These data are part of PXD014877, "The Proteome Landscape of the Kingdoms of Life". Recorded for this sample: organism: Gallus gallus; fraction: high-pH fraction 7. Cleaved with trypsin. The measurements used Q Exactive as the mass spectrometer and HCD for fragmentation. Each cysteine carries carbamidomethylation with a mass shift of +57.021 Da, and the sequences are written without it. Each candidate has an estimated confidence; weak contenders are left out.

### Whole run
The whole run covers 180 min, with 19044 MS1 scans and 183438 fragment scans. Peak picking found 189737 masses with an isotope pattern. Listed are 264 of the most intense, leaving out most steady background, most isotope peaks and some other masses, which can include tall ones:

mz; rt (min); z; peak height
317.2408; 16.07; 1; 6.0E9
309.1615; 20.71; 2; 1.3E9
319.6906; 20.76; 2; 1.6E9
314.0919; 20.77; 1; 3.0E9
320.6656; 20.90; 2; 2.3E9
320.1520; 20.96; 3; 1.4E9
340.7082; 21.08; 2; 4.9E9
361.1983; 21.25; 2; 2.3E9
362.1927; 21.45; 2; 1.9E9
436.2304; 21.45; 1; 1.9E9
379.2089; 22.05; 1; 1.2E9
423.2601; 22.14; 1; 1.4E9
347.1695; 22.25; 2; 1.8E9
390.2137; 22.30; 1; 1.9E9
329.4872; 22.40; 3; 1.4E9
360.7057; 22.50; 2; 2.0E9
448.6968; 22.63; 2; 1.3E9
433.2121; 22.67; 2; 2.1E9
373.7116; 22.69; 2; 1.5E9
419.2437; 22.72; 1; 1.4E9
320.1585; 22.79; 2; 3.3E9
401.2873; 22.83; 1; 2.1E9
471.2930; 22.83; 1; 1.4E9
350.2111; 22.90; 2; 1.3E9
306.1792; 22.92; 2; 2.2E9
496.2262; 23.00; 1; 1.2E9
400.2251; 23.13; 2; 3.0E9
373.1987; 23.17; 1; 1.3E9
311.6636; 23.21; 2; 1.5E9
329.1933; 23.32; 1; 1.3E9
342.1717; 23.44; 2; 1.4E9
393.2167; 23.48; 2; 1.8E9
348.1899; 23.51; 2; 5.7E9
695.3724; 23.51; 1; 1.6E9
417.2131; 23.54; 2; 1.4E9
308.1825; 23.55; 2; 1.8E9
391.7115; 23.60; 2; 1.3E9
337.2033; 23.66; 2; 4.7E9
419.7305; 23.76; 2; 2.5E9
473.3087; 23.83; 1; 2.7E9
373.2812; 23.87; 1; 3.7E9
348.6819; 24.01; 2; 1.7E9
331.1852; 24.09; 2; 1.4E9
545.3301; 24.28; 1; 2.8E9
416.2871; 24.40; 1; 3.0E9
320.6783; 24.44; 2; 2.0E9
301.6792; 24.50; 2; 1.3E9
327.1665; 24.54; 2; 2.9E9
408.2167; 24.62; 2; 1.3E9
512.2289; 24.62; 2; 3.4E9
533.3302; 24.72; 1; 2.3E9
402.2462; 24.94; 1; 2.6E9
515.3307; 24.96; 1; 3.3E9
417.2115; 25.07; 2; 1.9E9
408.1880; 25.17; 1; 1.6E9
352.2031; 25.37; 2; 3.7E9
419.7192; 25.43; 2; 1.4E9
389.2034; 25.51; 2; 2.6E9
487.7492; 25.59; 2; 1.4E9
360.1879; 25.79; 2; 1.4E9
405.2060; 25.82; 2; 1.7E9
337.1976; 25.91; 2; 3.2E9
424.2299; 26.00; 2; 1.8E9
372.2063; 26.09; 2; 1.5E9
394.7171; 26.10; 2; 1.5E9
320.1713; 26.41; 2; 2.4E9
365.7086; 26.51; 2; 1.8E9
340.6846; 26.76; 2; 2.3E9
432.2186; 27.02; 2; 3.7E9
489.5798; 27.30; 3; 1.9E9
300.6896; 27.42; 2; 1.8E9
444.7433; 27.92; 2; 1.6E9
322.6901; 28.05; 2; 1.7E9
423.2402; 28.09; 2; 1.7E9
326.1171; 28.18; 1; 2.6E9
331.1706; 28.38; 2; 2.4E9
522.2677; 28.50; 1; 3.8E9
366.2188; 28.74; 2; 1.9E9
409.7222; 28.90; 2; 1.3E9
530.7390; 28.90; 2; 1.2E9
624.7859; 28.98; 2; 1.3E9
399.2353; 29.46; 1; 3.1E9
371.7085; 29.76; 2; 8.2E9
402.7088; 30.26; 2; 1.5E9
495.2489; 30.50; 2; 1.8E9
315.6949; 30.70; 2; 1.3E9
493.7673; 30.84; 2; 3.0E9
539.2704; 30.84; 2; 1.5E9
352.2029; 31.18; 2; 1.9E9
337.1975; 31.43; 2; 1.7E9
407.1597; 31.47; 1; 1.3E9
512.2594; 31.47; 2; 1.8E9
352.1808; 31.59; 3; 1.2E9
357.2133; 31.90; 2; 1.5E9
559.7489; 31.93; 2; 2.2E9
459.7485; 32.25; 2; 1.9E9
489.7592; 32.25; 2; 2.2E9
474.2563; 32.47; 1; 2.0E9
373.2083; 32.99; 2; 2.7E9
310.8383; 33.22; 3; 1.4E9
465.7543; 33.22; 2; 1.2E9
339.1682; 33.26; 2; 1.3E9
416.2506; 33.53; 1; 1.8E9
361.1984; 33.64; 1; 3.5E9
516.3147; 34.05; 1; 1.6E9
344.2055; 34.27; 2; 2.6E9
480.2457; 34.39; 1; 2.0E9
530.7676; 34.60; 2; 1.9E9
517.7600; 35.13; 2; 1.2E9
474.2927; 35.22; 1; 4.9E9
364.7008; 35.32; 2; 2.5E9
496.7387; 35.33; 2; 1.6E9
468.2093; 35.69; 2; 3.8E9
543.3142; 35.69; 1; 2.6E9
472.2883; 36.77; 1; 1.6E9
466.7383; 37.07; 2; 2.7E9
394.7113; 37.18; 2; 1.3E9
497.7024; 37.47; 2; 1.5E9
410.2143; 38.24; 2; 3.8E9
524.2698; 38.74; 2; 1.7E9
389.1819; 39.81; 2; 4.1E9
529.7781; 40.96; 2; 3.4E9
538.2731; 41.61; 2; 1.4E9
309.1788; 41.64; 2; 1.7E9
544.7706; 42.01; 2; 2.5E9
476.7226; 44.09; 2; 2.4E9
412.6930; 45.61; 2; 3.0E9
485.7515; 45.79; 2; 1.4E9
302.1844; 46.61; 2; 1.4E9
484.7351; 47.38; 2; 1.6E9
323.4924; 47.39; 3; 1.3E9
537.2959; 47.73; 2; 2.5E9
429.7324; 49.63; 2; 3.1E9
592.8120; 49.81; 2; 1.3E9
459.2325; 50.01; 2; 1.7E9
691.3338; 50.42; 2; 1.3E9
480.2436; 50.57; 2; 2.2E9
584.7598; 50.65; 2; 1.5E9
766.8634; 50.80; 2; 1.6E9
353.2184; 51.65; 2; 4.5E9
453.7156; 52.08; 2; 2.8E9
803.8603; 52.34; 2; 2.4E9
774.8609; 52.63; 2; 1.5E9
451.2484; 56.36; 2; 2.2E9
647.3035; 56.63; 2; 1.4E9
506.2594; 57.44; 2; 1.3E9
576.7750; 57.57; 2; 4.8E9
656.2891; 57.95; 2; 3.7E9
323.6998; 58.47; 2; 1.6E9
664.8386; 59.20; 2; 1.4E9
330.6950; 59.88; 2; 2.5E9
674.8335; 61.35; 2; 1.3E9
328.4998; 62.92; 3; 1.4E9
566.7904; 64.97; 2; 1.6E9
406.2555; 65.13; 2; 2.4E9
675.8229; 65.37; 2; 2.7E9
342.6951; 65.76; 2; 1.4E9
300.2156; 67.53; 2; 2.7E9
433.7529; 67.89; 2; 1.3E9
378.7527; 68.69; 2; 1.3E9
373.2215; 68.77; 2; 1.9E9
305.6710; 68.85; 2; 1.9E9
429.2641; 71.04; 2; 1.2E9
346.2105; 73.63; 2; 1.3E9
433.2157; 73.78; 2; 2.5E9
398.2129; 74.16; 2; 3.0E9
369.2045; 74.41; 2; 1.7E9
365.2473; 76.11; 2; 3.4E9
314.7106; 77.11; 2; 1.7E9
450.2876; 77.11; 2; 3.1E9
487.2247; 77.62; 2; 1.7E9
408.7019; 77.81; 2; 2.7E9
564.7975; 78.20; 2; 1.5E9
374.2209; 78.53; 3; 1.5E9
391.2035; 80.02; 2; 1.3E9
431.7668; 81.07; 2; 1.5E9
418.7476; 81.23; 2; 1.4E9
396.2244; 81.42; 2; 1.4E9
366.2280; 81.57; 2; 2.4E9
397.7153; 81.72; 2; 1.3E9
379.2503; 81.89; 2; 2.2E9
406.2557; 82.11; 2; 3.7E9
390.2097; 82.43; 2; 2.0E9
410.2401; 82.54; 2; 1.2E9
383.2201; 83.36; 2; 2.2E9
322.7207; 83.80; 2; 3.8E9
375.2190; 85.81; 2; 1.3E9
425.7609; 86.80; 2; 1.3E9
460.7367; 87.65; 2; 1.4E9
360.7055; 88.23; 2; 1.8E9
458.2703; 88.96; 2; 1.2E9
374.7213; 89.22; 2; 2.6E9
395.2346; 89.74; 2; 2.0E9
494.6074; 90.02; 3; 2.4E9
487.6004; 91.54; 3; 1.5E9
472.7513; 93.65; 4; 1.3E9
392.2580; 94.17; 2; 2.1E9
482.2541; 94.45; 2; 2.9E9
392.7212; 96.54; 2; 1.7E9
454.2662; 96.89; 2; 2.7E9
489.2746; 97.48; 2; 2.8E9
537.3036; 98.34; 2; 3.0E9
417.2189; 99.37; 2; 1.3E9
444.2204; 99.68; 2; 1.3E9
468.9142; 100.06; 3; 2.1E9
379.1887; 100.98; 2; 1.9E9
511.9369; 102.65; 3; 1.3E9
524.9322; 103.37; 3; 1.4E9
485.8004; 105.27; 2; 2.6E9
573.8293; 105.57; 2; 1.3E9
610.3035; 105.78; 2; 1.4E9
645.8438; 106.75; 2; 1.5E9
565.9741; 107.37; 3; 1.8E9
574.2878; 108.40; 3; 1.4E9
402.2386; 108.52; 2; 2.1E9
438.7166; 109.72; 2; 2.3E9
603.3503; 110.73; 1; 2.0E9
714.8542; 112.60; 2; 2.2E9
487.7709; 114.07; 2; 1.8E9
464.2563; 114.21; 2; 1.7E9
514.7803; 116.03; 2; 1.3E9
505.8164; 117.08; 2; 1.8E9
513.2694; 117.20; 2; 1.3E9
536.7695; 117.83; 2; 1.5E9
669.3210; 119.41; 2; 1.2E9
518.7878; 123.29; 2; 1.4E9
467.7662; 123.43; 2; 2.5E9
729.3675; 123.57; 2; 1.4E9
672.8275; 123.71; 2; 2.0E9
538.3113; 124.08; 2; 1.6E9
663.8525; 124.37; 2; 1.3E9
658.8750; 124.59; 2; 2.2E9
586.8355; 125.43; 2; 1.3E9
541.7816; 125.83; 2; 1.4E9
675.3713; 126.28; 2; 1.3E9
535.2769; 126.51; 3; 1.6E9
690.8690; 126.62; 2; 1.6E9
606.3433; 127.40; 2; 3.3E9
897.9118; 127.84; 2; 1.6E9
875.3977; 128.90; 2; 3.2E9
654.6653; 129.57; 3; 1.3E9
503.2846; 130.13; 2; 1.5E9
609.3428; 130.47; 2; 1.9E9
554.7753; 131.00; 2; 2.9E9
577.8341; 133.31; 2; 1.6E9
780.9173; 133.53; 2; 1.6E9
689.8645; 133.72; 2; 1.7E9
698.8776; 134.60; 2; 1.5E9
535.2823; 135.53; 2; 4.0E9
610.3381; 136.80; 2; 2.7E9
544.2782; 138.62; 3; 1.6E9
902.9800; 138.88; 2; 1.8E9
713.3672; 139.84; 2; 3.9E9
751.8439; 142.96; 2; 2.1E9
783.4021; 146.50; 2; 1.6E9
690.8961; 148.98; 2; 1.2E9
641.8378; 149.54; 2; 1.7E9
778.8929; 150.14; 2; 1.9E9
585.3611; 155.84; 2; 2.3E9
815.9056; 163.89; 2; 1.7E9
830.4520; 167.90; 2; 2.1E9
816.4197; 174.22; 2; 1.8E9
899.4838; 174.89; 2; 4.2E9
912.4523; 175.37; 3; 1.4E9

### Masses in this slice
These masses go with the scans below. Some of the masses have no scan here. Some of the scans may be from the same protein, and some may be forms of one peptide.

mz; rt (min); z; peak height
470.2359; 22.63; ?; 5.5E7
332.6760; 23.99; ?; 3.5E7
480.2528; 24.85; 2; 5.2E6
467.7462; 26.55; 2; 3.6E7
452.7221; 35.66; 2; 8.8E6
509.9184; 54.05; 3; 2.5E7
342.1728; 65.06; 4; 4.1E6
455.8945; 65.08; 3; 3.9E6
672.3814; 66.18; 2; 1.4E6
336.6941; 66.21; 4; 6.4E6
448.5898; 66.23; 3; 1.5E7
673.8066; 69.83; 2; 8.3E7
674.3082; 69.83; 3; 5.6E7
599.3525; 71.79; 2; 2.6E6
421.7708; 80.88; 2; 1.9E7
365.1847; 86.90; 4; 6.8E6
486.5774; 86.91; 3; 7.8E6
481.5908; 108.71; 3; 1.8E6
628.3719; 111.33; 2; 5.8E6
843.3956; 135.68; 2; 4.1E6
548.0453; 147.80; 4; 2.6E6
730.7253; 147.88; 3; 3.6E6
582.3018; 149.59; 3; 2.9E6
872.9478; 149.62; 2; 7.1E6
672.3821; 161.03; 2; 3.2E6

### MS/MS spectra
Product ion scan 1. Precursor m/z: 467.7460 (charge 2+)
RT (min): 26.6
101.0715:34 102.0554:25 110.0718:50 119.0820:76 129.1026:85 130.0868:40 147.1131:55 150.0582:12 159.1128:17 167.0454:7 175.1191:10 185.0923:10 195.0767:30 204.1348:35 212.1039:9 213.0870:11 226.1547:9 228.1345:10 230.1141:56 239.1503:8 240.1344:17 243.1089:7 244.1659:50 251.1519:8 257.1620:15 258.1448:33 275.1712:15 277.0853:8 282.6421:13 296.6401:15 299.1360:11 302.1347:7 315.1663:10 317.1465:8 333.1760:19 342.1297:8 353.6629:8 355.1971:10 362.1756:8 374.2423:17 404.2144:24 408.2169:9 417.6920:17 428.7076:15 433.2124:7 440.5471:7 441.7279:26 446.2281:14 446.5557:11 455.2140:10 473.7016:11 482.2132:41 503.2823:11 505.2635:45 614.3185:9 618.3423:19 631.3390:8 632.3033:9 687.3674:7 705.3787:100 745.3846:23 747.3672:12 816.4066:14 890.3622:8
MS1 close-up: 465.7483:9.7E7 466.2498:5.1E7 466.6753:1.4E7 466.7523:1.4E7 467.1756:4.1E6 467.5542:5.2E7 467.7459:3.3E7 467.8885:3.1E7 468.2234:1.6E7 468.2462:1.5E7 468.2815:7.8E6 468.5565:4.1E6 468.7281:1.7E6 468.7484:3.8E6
Annotation:
101.0715: Imm-Q
102.0554: Imm-E
129.1026: y1-H2O
130.0868: y1-NH3
147.1131: y1
204.1348: y2
212.1039: b2-H2O
213.0870: b2-NH3
230.1141: b2
299.1360: b3-H2O
302.1347: int TAE
315.1663: y3-H2O
317.1465: b3
333.1760: y3
404.2144: y4
408.2169: y8-H2O^2
505.2635: y5
618.3423: y6
687.3674: y7-H2O
705.3787: y7
816.4066: y8-NH3
Candidates:
#1 TQSITAEGK, almost certain
Apparently also in the isolation window: M(ox)EELHNQEVQK/3 at m/z 467.56, with y2 275.1712, b2 277.0853, y3 374.2423, y4 503.2823, y5 631.3390, y6 745.3846

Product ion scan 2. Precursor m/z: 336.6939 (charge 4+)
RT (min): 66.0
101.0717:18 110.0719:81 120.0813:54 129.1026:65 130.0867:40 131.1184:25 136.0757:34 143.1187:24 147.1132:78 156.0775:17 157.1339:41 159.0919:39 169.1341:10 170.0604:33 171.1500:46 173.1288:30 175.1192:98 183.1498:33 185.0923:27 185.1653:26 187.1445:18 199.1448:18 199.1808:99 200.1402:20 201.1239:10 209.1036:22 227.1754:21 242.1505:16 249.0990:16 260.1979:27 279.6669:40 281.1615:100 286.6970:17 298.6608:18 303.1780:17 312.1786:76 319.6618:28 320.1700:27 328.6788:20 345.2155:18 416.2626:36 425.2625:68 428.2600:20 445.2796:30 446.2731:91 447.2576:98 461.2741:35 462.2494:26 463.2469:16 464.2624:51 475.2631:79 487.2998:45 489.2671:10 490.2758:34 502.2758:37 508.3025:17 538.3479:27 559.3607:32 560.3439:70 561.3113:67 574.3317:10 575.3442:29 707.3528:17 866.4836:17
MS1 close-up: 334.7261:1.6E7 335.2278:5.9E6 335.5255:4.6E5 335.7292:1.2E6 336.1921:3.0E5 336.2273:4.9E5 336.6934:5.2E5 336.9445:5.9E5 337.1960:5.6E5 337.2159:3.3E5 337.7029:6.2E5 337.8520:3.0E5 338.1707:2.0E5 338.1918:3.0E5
Annotation:
101.0717: Imm-Q
110.0719: Imm-H
175.1192: y1
185.1653: a2
312.1786: y2
425.2625: y3
502.2758: y8^2
538.3479: y4
866.4836: y7
Candidates:
#1 VLQHAEQLLHR, almost certain

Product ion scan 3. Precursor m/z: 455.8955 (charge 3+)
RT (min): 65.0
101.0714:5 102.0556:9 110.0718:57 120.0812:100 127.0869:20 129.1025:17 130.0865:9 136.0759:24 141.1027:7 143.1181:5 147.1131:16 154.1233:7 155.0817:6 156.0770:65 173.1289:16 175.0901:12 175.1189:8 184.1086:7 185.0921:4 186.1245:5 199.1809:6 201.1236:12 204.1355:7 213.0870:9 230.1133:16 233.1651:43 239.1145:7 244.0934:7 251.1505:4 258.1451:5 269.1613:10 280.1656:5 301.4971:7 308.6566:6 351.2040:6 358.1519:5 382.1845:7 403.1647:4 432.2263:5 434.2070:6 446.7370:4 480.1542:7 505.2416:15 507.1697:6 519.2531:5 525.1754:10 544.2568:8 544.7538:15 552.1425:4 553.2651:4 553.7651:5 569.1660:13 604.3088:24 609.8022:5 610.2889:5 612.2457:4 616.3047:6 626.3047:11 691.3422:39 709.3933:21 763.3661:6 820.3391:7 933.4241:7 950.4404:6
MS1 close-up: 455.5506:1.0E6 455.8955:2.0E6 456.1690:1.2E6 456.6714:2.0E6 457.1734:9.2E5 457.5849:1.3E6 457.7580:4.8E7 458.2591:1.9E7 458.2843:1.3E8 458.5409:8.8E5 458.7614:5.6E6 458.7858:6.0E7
Annotation:
101.0714: Imm-Q
110.0718: Imm-H
120.0812: Imm-F
136.0759: Imm-Y
156.0770: y1
233.1651: a2
244.0934: int QD
251.1505: y2-H2O
269.1613: y2
358.1519: int GHY
382.1845: y6^2
432.2263: y3
544.2568: y9-H2O^2
544.7538: y9-NH3^2
553.2651: y9^2
553.7651: y9^2 13C
609.8022: y10^2
626.3047: y5
763.3661: y6
Candidates:
#1 FIQDVHGHYLH, almost certain

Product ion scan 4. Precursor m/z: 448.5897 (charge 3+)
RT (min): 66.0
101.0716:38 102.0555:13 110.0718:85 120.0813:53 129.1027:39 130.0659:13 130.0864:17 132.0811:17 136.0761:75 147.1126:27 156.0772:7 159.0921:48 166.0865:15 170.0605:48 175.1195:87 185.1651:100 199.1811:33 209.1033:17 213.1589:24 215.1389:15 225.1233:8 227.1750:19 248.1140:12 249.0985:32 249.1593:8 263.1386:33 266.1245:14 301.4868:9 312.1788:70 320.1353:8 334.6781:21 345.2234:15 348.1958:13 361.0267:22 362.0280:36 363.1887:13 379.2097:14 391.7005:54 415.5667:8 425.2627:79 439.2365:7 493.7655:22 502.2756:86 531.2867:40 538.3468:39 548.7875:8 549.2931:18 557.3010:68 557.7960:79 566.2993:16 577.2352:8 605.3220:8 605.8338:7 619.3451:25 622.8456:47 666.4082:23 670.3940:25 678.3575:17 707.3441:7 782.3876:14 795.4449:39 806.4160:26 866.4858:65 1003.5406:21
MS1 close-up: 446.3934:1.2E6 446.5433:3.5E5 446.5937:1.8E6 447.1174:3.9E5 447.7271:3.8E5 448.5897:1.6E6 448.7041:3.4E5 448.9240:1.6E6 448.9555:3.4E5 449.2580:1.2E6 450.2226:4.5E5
Same neutral mass as scan 2, at another charge and at about the same time. The peaks in common include that scan's y1, y2, y3, y4, y7 and y8^2.
Annotation:
101.0716: Imm-Q
102.0555: Imm-E
110.0718: Imm-H
175.1195: y1
185.1651: a2
199.1811: int LL-CO
209.1033: int HA
213.1589: b2
227.1750: int LL
266.1245: int QH
312.1788: y2
379.2097: int LQH
415.5667: y10^3
425.2627: y3
493.7655: y8-NH3^2
502.2756: y8^2
538.3468: y4
557.3010: y9-H2O^2
557.7960: y9-NH3^2
566.2993: y9^2
622.8456: y10^2
666.4082: y5
678.3575: b6
795.4449: y6
806.4160: b7
866.4858: y7
1003.5406: y8
Candidates:
#1 VLQHAEQLLHR, almost certain

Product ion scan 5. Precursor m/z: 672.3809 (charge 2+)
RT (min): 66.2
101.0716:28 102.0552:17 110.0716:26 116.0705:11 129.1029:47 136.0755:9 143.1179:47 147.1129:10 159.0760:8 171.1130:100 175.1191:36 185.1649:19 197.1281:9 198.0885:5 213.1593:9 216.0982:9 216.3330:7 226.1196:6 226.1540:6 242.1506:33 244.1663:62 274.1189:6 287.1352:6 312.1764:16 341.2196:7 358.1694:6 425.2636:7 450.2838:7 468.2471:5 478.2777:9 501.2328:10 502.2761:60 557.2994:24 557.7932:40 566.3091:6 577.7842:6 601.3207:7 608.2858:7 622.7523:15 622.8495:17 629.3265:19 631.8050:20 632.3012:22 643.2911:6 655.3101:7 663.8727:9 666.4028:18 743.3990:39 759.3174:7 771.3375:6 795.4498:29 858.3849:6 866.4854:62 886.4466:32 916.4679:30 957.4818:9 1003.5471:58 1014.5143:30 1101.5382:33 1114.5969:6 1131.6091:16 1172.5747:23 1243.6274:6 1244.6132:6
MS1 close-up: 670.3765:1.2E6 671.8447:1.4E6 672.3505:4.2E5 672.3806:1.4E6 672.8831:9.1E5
Same neutral mass as scan 4, in a different charge state and at about the same time. The peaks in common include that scan's y3, y5, y6, y7, y8, y8^2, y9^2 and y10^2.
Annotation:
101.0716: Imm-Q
102.0552: Imm-E
110.0716: Imm-H
175.1191: y1
185.1649: a2
213.1593: b2
312.1764: y2
341.2196: b3
425.2636: y3
450.2838: a4
478.2777: b4
502.2761: y8^2
557.2994: y9-H2O^2
557.7932: y9-NH3^2
566.3091: y9^2
622.8495: y10^2
663.8727: parent-NH3^2
666.4028: y5
795.4498: y6
866.4854: y7
1003.5471: y8
1131.6091: y9
Candidates:
#1 VLQHAEQLLHR, almost certain

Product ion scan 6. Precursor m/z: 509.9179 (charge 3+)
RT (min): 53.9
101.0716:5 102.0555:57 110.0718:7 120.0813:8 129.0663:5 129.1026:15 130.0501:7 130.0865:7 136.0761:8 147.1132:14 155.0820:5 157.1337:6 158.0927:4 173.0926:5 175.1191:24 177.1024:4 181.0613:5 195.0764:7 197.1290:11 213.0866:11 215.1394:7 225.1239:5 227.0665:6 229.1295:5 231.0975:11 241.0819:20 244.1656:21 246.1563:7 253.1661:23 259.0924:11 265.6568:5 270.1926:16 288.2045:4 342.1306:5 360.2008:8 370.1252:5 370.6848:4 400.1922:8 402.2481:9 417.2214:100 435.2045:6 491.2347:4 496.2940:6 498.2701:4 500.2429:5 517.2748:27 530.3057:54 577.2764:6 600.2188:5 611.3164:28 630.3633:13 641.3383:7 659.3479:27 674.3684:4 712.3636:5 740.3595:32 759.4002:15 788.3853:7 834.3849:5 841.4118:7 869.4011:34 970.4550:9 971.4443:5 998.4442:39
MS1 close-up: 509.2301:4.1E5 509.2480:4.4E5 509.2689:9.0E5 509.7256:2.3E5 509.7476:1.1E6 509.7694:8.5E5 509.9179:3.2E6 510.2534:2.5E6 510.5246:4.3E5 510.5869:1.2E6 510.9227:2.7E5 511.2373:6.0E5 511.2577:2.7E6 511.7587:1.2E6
Annotation:
102.0555: Imm-E
158.0927: y1-NH3
175.1191: y1
229.1295: y2-NH3
231.0975: int EE-CO
241.0819: int EE-H2O
246.1563: y2
253.1661: b2-NH3
259.0924: int EE
265.6568: y5^2
270.1926: b2
342.1306: int PED
360.2008: y3
370.6848: b6^2
400.1922: y4-NH3
417.2214: y4
435.2045: b7^2
496.2940: b4
530.3057: y5
600.2188: int PEDEE
611.3164: b5
641.3383: y6-H2O
659.3479: y6
712.3636: a6
740.3595: b6
788.3853: y7
841.4118: a7
869.4011: b7
970.4550: a8
998.4442: b8
Candidates:
#1 IRPEDEEELGNAR, highly likely

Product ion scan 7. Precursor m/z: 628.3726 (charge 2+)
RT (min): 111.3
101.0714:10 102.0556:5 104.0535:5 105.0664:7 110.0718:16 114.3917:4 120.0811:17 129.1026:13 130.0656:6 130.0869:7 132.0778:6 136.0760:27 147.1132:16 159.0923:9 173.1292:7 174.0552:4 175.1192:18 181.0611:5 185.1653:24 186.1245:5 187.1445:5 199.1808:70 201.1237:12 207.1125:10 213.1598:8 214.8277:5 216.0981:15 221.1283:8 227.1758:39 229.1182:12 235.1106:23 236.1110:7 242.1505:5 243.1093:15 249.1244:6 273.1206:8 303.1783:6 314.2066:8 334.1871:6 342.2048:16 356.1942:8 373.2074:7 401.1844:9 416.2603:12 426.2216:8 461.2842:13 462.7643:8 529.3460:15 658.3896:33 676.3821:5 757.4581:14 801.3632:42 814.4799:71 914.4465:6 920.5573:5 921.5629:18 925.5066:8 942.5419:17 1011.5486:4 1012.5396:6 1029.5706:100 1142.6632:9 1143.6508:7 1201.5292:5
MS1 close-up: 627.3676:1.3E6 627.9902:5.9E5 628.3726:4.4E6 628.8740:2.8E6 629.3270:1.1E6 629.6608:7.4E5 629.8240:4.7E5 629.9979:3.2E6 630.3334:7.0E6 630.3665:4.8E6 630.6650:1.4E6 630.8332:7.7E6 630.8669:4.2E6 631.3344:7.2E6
Annotation:
101.0714: Imm-Q
102.0556: Imm-E
173.1292: int LS-CO
175.1192: y1
199.1808: a2
201.1237: int LS
216.0981: int SQ
227.1758: b2
229.1182: int VE
242.1505: int LQ
273.1206: int SQG
303.1783: y2
314.2066: b3
342.2048: int VEI
416.2603: y3
462.7643: y8-H2O^2
529.3460: y4
658.3896: y5
757.4581: y6
814.4799: y7
925.5066: y8-NH3
942.5419: y8
1012.5396: y9-NH3
1029.5706: y9
1142.6632: y10
Candidates:
#1 ILSQGVEILQR, almost certain

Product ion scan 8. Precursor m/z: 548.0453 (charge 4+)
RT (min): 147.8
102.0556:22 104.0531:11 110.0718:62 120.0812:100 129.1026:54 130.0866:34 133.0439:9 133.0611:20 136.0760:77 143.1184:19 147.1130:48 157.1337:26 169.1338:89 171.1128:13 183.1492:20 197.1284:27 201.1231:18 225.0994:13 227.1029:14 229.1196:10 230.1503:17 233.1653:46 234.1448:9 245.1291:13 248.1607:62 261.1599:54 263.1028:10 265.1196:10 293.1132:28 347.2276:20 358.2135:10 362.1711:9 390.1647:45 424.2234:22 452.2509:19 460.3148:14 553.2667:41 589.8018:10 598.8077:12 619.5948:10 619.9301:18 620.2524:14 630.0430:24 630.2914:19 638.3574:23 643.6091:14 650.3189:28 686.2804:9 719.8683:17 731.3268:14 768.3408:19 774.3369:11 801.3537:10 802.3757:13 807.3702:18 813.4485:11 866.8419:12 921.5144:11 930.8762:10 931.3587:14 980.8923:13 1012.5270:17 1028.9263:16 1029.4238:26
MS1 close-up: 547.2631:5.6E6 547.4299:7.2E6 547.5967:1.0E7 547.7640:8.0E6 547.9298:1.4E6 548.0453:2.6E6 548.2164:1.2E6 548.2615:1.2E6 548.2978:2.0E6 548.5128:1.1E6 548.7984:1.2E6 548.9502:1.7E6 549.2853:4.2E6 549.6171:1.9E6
Annotation:
102.0556: Imm-E
110.0718: Imm-H
120.0812: Imm-F
129.1026: y1-H2O
130.0866: y1-NH3
143.1184: a2
147.1130: y1
171.1128: b2
234.1448: y2
452.2509: y4
589.8018: b11-H2O^2
598.8077: b11^2
638.3574: y6
719.8683: b13^2
1012.5270: b9
Candidates:
#1 AVEVHEHPLPSLELSVAFSK, highly likely

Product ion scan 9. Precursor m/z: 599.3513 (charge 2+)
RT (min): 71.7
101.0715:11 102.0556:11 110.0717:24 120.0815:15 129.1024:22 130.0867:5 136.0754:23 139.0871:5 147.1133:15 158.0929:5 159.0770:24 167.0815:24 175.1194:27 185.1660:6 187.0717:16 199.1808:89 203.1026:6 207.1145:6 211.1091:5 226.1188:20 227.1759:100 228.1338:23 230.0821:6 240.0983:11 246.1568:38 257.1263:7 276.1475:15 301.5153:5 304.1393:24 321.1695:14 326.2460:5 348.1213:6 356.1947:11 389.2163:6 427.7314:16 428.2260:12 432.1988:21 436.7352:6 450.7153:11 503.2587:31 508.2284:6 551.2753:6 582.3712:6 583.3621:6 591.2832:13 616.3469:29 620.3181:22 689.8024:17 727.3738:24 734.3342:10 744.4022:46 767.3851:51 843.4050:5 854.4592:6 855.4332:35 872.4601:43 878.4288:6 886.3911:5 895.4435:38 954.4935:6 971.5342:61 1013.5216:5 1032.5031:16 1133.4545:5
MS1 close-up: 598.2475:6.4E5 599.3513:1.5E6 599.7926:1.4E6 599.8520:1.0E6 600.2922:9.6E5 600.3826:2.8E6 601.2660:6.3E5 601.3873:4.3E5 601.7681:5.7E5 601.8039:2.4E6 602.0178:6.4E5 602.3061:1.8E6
Annotation:
101.0715: Imm-Q
129.1024: y1-H2O
130.0867: y1-NH3
147.1133: y1
199.1808: a2
227.1759: b2
228.1338: int VQ
257.1263: int QQ
326.2460: b3
356.1947: int VQQ
389.2163: y3
428.2260: y7-NH3^2
436.7352: y7^2
503.2587: y4
582.3712: b5
616.3469: y5
727.3738: y6-NH3
744.4022: y6
855.4332: y7-NH3
872.4601: y7
954.4935: y8-NH3
971.5342: y8
Candidates:
#1 LLVQQINNQK, almost certain

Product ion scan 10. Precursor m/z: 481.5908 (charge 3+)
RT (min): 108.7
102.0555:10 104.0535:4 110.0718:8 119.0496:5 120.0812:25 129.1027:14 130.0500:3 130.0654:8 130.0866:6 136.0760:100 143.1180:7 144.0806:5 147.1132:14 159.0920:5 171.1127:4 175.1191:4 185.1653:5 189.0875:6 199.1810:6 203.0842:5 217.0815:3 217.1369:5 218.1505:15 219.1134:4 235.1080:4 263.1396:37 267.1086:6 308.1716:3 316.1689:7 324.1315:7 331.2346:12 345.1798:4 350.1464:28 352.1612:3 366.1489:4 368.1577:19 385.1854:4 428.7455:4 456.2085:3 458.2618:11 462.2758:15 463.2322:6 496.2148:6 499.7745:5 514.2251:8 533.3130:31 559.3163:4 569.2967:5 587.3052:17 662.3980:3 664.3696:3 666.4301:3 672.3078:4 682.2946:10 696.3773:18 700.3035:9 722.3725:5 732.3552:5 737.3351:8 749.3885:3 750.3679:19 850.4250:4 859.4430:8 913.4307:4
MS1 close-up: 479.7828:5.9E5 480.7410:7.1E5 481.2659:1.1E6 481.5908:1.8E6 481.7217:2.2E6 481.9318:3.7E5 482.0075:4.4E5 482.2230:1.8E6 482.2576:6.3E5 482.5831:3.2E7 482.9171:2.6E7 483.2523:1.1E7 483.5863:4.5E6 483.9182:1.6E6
Annotation: nothing assigned
Candidates: no confident match
Several fragments fit a peptide of similar m/z: KSEIEYYAMLAK/3 at m/z 482.58, with y1 147.1132, y2 218.1505, y3 331.2346, b3 345.1798, b4 458.2618, y4 462.2758, y5 533.3130, b5 587.3052, y6 696.3773, b6 750.3679, y7 859.4430, b7 913.4307

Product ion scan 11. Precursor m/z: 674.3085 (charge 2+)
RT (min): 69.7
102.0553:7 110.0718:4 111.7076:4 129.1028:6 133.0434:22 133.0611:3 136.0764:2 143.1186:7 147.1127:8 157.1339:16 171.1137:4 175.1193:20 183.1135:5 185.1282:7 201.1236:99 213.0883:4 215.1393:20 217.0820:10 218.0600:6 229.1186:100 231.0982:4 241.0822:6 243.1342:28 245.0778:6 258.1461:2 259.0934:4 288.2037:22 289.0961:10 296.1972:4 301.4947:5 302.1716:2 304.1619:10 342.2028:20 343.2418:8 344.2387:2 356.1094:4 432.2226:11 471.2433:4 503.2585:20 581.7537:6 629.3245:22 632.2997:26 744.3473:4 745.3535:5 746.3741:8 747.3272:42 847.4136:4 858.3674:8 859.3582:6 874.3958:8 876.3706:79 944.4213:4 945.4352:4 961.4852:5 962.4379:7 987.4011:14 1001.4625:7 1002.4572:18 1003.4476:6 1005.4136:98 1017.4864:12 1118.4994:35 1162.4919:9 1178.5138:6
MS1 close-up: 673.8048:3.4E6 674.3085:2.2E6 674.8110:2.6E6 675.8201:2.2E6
Annotation:
102.0553: Imm-E
175.1193: y1
201.1236: a2
215.1393: int LE-CO
217.0820: int ED-CO
229.1186: b2
231.0982: int EE-CO
241.0822: int EE-H2O
243.1342: int LE
245.0778: int ED
259.0934: int EE
304.1619: y2
342.2028: b3
432.2226: y3
471.2433: b4
503.2585: y4
632.2997: y5
747.3272: y6
858.3674: y7-H2O
876.3706: y7
987.4011: y8-H2O
1005.4136: y8
1118.4994: y9
Candidates:
#1 DLLEEDEAQER selected as M+1, almost certain

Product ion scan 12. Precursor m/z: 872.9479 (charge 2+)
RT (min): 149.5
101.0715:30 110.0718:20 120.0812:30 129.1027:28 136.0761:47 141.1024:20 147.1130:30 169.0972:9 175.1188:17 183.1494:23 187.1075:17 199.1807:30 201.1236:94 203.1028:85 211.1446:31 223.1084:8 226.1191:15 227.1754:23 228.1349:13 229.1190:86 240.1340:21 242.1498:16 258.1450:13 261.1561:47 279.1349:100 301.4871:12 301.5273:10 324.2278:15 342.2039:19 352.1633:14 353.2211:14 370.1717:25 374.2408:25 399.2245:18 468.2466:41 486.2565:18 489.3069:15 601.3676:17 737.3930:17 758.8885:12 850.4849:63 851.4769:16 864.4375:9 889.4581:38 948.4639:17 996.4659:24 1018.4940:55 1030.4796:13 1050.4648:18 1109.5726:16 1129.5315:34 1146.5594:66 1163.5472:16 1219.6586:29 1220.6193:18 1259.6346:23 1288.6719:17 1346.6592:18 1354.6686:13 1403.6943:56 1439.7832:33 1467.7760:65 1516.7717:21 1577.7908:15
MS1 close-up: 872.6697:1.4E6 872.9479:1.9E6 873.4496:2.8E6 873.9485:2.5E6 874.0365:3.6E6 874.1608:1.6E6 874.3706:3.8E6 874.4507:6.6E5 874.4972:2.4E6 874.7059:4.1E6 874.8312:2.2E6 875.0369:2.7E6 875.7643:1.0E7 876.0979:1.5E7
Annotation:
101.0715: Imm-Q
129.1027: y1-H2O
147.1130: y1
201.1236: a2
229.1190: b2
240.1340: int LGS-H2O
258.1450: int LGS
261.1561: y2
342.2039: b3
374.2408: y3
399.2245: b4
468.2466: b5-H2O
486.2565: b5
601.3676: y5
758.8885: y13^2
864.4375: parent-NH3^2
889.4581: y7
1018.4940: y8
1129.5315: y9-NH3
1146.5594: y9
1259.6346: y10
1403.6943: y12
1516.7717: y13
Candidates:
#1 DILGSIQECQNLLNK, almost certain

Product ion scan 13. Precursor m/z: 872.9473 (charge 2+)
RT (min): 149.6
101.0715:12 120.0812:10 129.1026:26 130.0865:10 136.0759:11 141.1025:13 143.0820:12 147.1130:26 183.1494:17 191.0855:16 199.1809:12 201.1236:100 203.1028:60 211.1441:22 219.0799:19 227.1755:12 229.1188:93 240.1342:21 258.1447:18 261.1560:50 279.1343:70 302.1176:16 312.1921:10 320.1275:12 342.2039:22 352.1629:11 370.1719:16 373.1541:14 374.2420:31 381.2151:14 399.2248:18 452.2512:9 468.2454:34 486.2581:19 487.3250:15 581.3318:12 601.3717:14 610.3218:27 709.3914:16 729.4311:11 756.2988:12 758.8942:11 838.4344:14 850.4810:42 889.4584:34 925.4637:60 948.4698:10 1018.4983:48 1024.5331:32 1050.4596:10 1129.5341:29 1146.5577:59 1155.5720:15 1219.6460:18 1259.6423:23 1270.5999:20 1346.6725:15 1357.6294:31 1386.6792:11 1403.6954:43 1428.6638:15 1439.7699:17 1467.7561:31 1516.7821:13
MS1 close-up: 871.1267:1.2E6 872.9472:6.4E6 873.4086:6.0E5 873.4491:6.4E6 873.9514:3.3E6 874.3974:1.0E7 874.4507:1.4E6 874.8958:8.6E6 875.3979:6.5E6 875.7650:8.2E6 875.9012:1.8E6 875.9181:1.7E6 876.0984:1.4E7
The same precursor as scan 12 and at about the same time. Shared peaks include that scan's y5, y7, y8, y9, y10, y12, y13 and y13^2.
Annotation:
101.0715: Imm-Q
129.1026: y1-H2O
130.0865: y1-NH3
147.1130: y1
199.1809: int IL-CO
201.1236: a2
227.1755: int IL
229.1188: b2
240.1342: int LGS-H2O
258.1447: int LGS
261.1560: y2
342.2039: b3
374.2420: y3
381.2151: b4-H2O
399.2248: b4
468.2454: b5-H2O
486.2581: b5
487.3250: y4
581.3318: b6-H2O
601.3717: y5
709.3914: b7-H2O
729.4311: y6
758.8942: y13^2
838.4344: b8-H2O
889.4584: y7
1018.4983: y8
1129.5341: y9-NH3
1146.5577: y9
1259.6423: y10
1346.6725: y11
1386.6792: y12-NH3
1403.6954: y12
1516.7821: y13
Candidates:
#1 DILGSIQECQNLLNK, almost certain

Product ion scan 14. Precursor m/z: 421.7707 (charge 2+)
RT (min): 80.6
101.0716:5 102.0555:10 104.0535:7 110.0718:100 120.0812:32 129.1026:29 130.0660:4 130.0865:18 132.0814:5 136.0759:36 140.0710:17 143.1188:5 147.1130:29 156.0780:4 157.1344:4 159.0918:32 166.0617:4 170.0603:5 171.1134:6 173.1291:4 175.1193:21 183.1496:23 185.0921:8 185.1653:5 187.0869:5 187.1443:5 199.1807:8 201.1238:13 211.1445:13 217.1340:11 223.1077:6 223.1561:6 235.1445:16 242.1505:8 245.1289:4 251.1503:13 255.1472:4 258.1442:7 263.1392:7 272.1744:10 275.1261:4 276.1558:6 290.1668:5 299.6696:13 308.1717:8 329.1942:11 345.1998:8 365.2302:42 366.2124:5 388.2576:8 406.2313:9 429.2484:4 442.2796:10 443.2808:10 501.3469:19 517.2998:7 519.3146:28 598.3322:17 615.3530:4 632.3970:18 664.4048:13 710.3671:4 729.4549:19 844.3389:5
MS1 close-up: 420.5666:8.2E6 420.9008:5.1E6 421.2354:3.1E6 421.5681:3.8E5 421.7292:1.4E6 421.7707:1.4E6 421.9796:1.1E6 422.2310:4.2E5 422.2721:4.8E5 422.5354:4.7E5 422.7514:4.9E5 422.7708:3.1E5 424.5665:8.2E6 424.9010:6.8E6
Annotation:
129.1026: y1-H2O
130.0865: y1-NH3
147.1130: y1
183.1496: a2
201.1238: y2-NH3
211.1445: b2
365.2302: y7^2
406.2313: y4
519.3146: y5
632.3970: y6
729.4549: y7
Candidates:
#1 IPIITSAK, highly likely
#2 IPIGLTTK, less likely
Another sequence also explains some of the peaks.

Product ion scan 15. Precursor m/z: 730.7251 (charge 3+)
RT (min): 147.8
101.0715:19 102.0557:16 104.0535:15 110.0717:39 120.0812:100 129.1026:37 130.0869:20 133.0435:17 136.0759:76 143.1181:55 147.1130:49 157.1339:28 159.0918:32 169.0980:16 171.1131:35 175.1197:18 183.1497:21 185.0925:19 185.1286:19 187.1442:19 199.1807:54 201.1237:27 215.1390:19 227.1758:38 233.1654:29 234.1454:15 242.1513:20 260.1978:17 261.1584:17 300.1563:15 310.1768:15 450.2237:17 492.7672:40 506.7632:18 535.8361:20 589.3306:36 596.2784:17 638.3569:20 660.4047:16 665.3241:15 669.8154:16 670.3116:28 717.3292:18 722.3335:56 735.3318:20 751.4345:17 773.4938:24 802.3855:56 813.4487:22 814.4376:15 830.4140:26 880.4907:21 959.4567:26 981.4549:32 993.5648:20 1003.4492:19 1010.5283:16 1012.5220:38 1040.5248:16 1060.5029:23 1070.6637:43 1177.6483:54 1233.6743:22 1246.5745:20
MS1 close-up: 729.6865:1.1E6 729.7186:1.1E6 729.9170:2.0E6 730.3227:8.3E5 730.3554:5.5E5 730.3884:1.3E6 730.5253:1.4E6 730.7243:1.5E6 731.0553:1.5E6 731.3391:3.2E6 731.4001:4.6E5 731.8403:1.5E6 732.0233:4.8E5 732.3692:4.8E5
Annotation:
102.0557: Imm-E
110.0717: Imm-H
120.0812: Imm-F
129.1026: y1-H2O
130.0869: y1-NH3
143.1181: a2
147.1130: y1
171.1131: b2
234.1454: y2
300.1563: b3
450.2237: b8^2
506.7632: b9^2
589.3306: y11^2
638.3569: y6
665.3241: b6
751.4345: y7
802.3855: b7
993.5648: y9
1012.5220: b9
1177.6483: y11
Candidates:
#1 AVEVHEHPLPSLELSVAFSK selected as M+1, almost certain

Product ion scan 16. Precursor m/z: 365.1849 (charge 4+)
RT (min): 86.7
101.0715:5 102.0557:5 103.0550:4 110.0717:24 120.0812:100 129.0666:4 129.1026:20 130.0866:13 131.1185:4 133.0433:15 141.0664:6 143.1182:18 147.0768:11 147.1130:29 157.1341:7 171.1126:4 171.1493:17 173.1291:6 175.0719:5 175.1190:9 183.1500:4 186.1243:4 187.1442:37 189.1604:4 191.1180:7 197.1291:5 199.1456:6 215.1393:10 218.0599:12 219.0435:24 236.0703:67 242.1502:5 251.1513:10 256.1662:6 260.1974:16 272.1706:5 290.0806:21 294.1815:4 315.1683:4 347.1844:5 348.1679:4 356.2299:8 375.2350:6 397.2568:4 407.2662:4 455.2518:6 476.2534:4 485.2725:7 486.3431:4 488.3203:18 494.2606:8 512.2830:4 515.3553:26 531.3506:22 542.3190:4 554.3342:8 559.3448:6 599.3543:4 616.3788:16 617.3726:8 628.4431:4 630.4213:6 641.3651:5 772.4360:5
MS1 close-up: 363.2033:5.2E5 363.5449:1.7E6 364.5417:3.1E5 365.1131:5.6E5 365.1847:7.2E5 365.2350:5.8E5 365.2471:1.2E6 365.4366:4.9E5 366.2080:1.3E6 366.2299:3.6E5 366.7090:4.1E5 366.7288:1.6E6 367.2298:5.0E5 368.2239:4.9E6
Annotation:
101.0715: Imm-Q
110.0717: Imm-H
120.0812: Imm-F
129.1026: y1-H2O
130.0866: y1-NH3
147.1130: y1
191.1180: a2
260.1974: y2
397.2568: y3
455.2518: y7^2
512.2830: y4
772.4360: y6
Candidates:
#1 FADSQHFIDHLK, almost certain

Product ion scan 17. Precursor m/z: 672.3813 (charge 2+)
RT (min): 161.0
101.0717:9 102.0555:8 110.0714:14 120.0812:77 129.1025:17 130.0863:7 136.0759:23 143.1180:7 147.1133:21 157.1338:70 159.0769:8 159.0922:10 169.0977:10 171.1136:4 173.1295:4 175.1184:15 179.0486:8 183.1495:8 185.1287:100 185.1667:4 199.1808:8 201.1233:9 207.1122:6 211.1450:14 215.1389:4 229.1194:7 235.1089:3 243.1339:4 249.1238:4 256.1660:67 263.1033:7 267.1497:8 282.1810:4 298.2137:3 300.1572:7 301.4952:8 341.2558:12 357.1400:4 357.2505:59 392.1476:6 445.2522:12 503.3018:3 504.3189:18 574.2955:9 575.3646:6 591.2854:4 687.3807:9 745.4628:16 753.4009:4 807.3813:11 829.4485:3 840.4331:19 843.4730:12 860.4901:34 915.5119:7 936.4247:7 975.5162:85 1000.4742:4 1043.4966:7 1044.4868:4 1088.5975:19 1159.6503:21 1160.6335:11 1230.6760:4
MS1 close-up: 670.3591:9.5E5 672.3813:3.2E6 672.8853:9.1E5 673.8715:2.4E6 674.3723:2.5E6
Annotation:
120.0812: Imm-F
129.1025: y1-H2O
130.0863: y1-NH3
143.1180: int GL-CO
147.1133: y1
157.1338: a2
171.1136: int GL
183.1495: int PL-CO
185.1287: b2
201.1233: int ID-CO
211.1450: int PL
229.1194: int ID
256.1660: b3
300.1572: int AID
357.2505: y3
504.3189: y4
745.4628: y7
860.4901: y8
975.5162: y9
1088.5975: y10
1230.6760: y12
Candidates:
#1 LAAIDN(deam)GLAFPLK, almost certain

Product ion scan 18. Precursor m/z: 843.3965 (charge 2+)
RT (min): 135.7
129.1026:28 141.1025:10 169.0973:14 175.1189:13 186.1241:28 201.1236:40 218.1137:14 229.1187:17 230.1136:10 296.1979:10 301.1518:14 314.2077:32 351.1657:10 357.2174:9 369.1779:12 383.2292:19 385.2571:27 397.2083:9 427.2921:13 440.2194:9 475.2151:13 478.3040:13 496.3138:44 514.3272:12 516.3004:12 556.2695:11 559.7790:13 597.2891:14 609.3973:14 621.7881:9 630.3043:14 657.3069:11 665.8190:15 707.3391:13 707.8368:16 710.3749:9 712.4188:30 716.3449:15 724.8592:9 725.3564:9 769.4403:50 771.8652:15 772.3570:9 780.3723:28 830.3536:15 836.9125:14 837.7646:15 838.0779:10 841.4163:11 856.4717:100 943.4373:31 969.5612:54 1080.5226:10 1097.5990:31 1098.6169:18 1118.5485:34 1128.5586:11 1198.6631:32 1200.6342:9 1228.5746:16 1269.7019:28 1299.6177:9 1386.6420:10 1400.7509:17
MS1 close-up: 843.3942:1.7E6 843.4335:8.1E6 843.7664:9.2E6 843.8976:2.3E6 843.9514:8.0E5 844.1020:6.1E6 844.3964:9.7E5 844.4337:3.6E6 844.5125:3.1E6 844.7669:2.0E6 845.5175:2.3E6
Annotation:
129.1026: y1-H2O
201.1236: a2
229.1187: b2
369.1779: b4-H2O
397.2083: y3
440.2194: b5-H2O
597.2891: y5
710.3749: y6
841.4163: y7
1228.5746: y10
1299.6177: y11
1386.6420: y12
Candidates:
#1 EVASAMQQMLAESYK, highly likely

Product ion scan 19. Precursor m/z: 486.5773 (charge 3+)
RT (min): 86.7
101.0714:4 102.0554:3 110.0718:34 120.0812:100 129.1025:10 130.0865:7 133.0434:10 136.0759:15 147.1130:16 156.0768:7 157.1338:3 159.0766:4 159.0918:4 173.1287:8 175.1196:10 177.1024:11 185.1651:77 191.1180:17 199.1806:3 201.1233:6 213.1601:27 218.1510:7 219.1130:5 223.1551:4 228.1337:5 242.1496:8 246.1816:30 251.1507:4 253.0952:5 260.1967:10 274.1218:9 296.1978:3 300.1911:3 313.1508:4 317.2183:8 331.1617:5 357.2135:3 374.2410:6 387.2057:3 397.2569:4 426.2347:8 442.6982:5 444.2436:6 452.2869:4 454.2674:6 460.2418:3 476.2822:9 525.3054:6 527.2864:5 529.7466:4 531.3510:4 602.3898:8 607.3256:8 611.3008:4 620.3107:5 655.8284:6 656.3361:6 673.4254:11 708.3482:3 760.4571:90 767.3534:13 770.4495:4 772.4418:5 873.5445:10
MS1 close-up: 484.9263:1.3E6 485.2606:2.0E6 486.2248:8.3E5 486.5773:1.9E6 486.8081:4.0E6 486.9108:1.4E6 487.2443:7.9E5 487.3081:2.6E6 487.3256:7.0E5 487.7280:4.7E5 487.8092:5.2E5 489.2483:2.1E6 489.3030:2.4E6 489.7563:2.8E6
The same neutral mass as scan 16, at another charge and at about the same time. Shared peaks include that scan's y1, y2, y3 and y6.
Annotation:
101.0714: Imm-Q
110.0718: Imm-H
120.0812: Imm-F
129.1025: y1-H2O
130.0865: y1-NH3
147.1130: y1
191.1180: a2
219.1130: b2
260.1967: y2
397.2569: y3
611.3008: y10-H2O^2
620.3107: y10^2
655.8284: y11^2
656.3361: y11^2 13C
772.4418: y6
Candidates:
#1 FADSQHFIDHLK, almost certain

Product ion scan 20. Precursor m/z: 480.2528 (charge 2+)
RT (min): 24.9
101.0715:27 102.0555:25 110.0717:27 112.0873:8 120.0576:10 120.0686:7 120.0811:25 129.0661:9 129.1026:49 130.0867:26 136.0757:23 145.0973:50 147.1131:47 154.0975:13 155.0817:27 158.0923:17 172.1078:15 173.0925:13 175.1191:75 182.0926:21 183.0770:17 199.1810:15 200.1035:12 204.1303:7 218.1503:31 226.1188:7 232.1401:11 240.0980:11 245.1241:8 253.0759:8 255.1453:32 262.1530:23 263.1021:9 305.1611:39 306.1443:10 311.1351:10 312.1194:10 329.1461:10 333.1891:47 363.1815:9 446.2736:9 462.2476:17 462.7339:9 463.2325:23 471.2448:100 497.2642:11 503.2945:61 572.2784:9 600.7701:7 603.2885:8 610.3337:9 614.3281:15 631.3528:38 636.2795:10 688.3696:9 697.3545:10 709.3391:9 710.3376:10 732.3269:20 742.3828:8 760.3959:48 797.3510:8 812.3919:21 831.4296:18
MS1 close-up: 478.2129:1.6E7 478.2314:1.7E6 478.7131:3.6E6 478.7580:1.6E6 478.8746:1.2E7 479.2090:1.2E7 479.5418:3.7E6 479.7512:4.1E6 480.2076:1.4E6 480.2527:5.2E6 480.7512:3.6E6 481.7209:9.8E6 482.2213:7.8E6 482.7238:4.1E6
Annotation:
101.0715: a1
102.0555: Imm-E
112.0873: Imm-R-NH3
158.0923: y1-NH3
172.1078: a2
175.1191: y1
182.0926: b2-H2O
183.0770: b2-NH3
200.1035: b2
245.1241: y2-NH3
262.1530: y2
311.1351: b3-H2O
312.1194: b3-NH3
329.1461: b3
333.1891: y3
446.2736: y4
471.2448: parent-H2O^2
503.2945: y5
614.3281: y6-NH3
631.3528: y6
742.3828: y7-H2O
760.3959: y7
831.4296: y8
Candidates:
#1 QAEQGIASR, highly likely

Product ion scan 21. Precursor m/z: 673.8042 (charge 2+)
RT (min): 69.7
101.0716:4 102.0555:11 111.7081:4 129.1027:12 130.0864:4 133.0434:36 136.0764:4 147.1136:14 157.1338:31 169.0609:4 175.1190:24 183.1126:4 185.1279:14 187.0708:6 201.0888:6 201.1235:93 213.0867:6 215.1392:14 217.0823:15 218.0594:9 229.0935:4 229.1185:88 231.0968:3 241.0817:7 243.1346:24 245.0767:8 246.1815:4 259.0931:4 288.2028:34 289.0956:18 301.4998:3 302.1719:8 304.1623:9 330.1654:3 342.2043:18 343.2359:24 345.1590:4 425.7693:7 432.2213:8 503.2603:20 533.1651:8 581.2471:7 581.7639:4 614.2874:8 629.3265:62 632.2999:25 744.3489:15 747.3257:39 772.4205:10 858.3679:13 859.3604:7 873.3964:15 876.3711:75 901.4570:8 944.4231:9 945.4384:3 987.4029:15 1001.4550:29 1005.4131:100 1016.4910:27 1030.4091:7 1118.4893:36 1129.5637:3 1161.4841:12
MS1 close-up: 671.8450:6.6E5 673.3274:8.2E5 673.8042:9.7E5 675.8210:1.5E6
Annotation:
101.0716: Imm-Q
102.0555: Imm-E
175.1190: y1
201.0888: int EA
201.1235: a2
215.1392: int LE-CO
217.0823: int ED-CO
229.1185: b2
231.0968: int EE-CO
241.0817: int EE-H2O
243.1346: int LE
245.0767: int ED
259.0931: int EE
304.1623: y2
342.2043: b3
432.2213: y3
503.2603: y4
614.2874: y5-H2O
632.2999: y5
747.3257: y6
858.3679: y7-H2O
876.3711: y7
987.4029: y8-H2O
1005.4131: y8
1118.4893: y9
Candidates:
#1 DLLEEDEAQER, almost certain

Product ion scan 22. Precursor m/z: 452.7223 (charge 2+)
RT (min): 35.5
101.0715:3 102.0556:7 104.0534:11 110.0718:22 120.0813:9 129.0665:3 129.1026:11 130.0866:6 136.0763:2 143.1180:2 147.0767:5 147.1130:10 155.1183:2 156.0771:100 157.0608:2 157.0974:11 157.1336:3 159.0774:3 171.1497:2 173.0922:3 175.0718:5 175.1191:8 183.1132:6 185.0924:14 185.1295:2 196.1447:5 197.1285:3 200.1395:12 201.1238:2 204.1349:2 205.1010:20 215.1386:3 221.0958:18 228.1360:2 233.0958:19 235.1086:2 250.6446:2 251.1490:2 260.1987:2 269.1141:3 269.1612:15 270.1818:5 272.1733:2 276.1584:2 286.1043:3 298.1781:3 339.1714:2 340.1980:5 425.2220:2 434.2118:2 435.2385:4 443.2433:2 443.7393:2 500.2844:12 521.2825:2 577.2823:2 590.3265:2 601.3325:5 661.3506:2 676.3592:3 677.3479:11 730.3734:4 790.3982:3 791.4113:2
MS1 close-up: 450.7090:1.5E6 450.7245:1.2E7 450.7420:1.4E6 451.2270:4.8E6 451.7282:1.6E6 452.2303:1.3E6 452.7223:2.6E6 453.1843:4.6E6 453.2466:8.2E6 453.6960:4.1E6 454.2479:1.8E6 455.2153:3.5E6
Annotation:
102.0556: Imm-E
147.0767: a2
157.0608: b2-H2O
175.0718: b2
175.1191: y1
250.6446: y4^2
286.1043: b3-H2O
500.2844: y4
601.3325: y5
730.3734: y6
Candidates:
#1 SSETPLDR, highly likely

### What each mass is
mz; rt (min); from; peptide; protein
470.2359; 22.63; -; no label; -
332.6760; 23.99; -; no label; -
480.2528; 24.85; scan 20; QAEQGIASR; LRSAM1
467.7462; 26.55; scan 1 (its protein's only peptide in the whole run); TQSITAEGK; WBP4 (rests on one peptide)
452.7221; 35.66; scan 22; SSETPLDR; ZNF654
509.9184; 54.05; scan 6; IRPEDEEELGNAR; -
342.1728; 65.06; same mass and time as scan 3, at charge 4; FIQDVHGHYLH; PTPN23
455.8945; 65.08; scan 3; FIQDVHGHYLH; PTPN23
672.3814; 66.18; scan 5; VLQHAEQLLHR; PTPN23
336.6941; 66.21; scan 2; VLQHAEQLLHR; PTPN23
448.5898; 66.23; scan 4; VLQHAEQLLHR; PTPN23
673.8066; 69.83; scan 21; DLLEEDEAQER; PTPN23
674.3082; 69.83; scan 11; DLLEEDEAQER selected as M+1; PTPN23
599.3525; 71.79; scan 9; LLVQQINNQK; LRSAM1
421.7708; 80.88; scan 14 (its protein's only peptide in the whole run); IPIITSAK; MFAP3L (or a close relative) (rests on one peptide)
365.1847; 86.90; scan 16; FADSQHFIDHLK; ZNF654
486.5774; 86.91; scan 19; FADSQHFIDHLK; ZNF654
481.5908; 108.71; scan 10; no label; -
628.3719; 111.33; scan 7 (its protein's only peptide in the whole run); ILSQGVEILQR; FAN1 (rests on one peptide)
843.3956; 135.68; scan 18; EVASAMQQMLAESYK; LRSAM1
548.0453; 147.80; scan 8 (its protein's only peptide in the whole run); AVEVHEHPLPSLELSVAFSK; GSTCD (rests on one peptide)
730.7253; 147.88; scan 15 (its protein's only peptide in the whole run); AVEVHEHPLPSLELSVAFSK selected as M+1; GSTCD (rests on one peptide)
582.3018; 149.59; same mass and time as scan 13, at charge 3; DILGSIQECQNLLNK; ZNF654
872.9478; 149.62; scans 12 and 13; DILGSIQECQNLLNK; ZNF654
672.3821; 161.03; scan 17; LAAIDN(deam)GLAFPLK; pi4k2a

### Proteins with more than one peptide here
- Scans 2, 3, 4, 5, 11 and 21: 3 peptides of Tyrosine-protein phosphatase non-receptor type 23 (PTPN23, A0A8V1ADX0). These scans cover residues 461-471, 968-978 and 1047-1057 of its 1256 residues.
- Scans 9, 18 and 20: 3 peptides of Leucine rich repeat and sterile alpha motif containing 1 (LRSAM1, A0A8V1A6K1). These scans cover residues 317-326, 364-372 and 418-432 of its 762 residues.
- Scans 12, 13, 16, 19 and 22: 3 peptides of Zinc finger protein 654 (ZNF654, A0A8V0XXG7). These scans cover residues 114-128, 762-773 and 955-962 of its 1096 residues.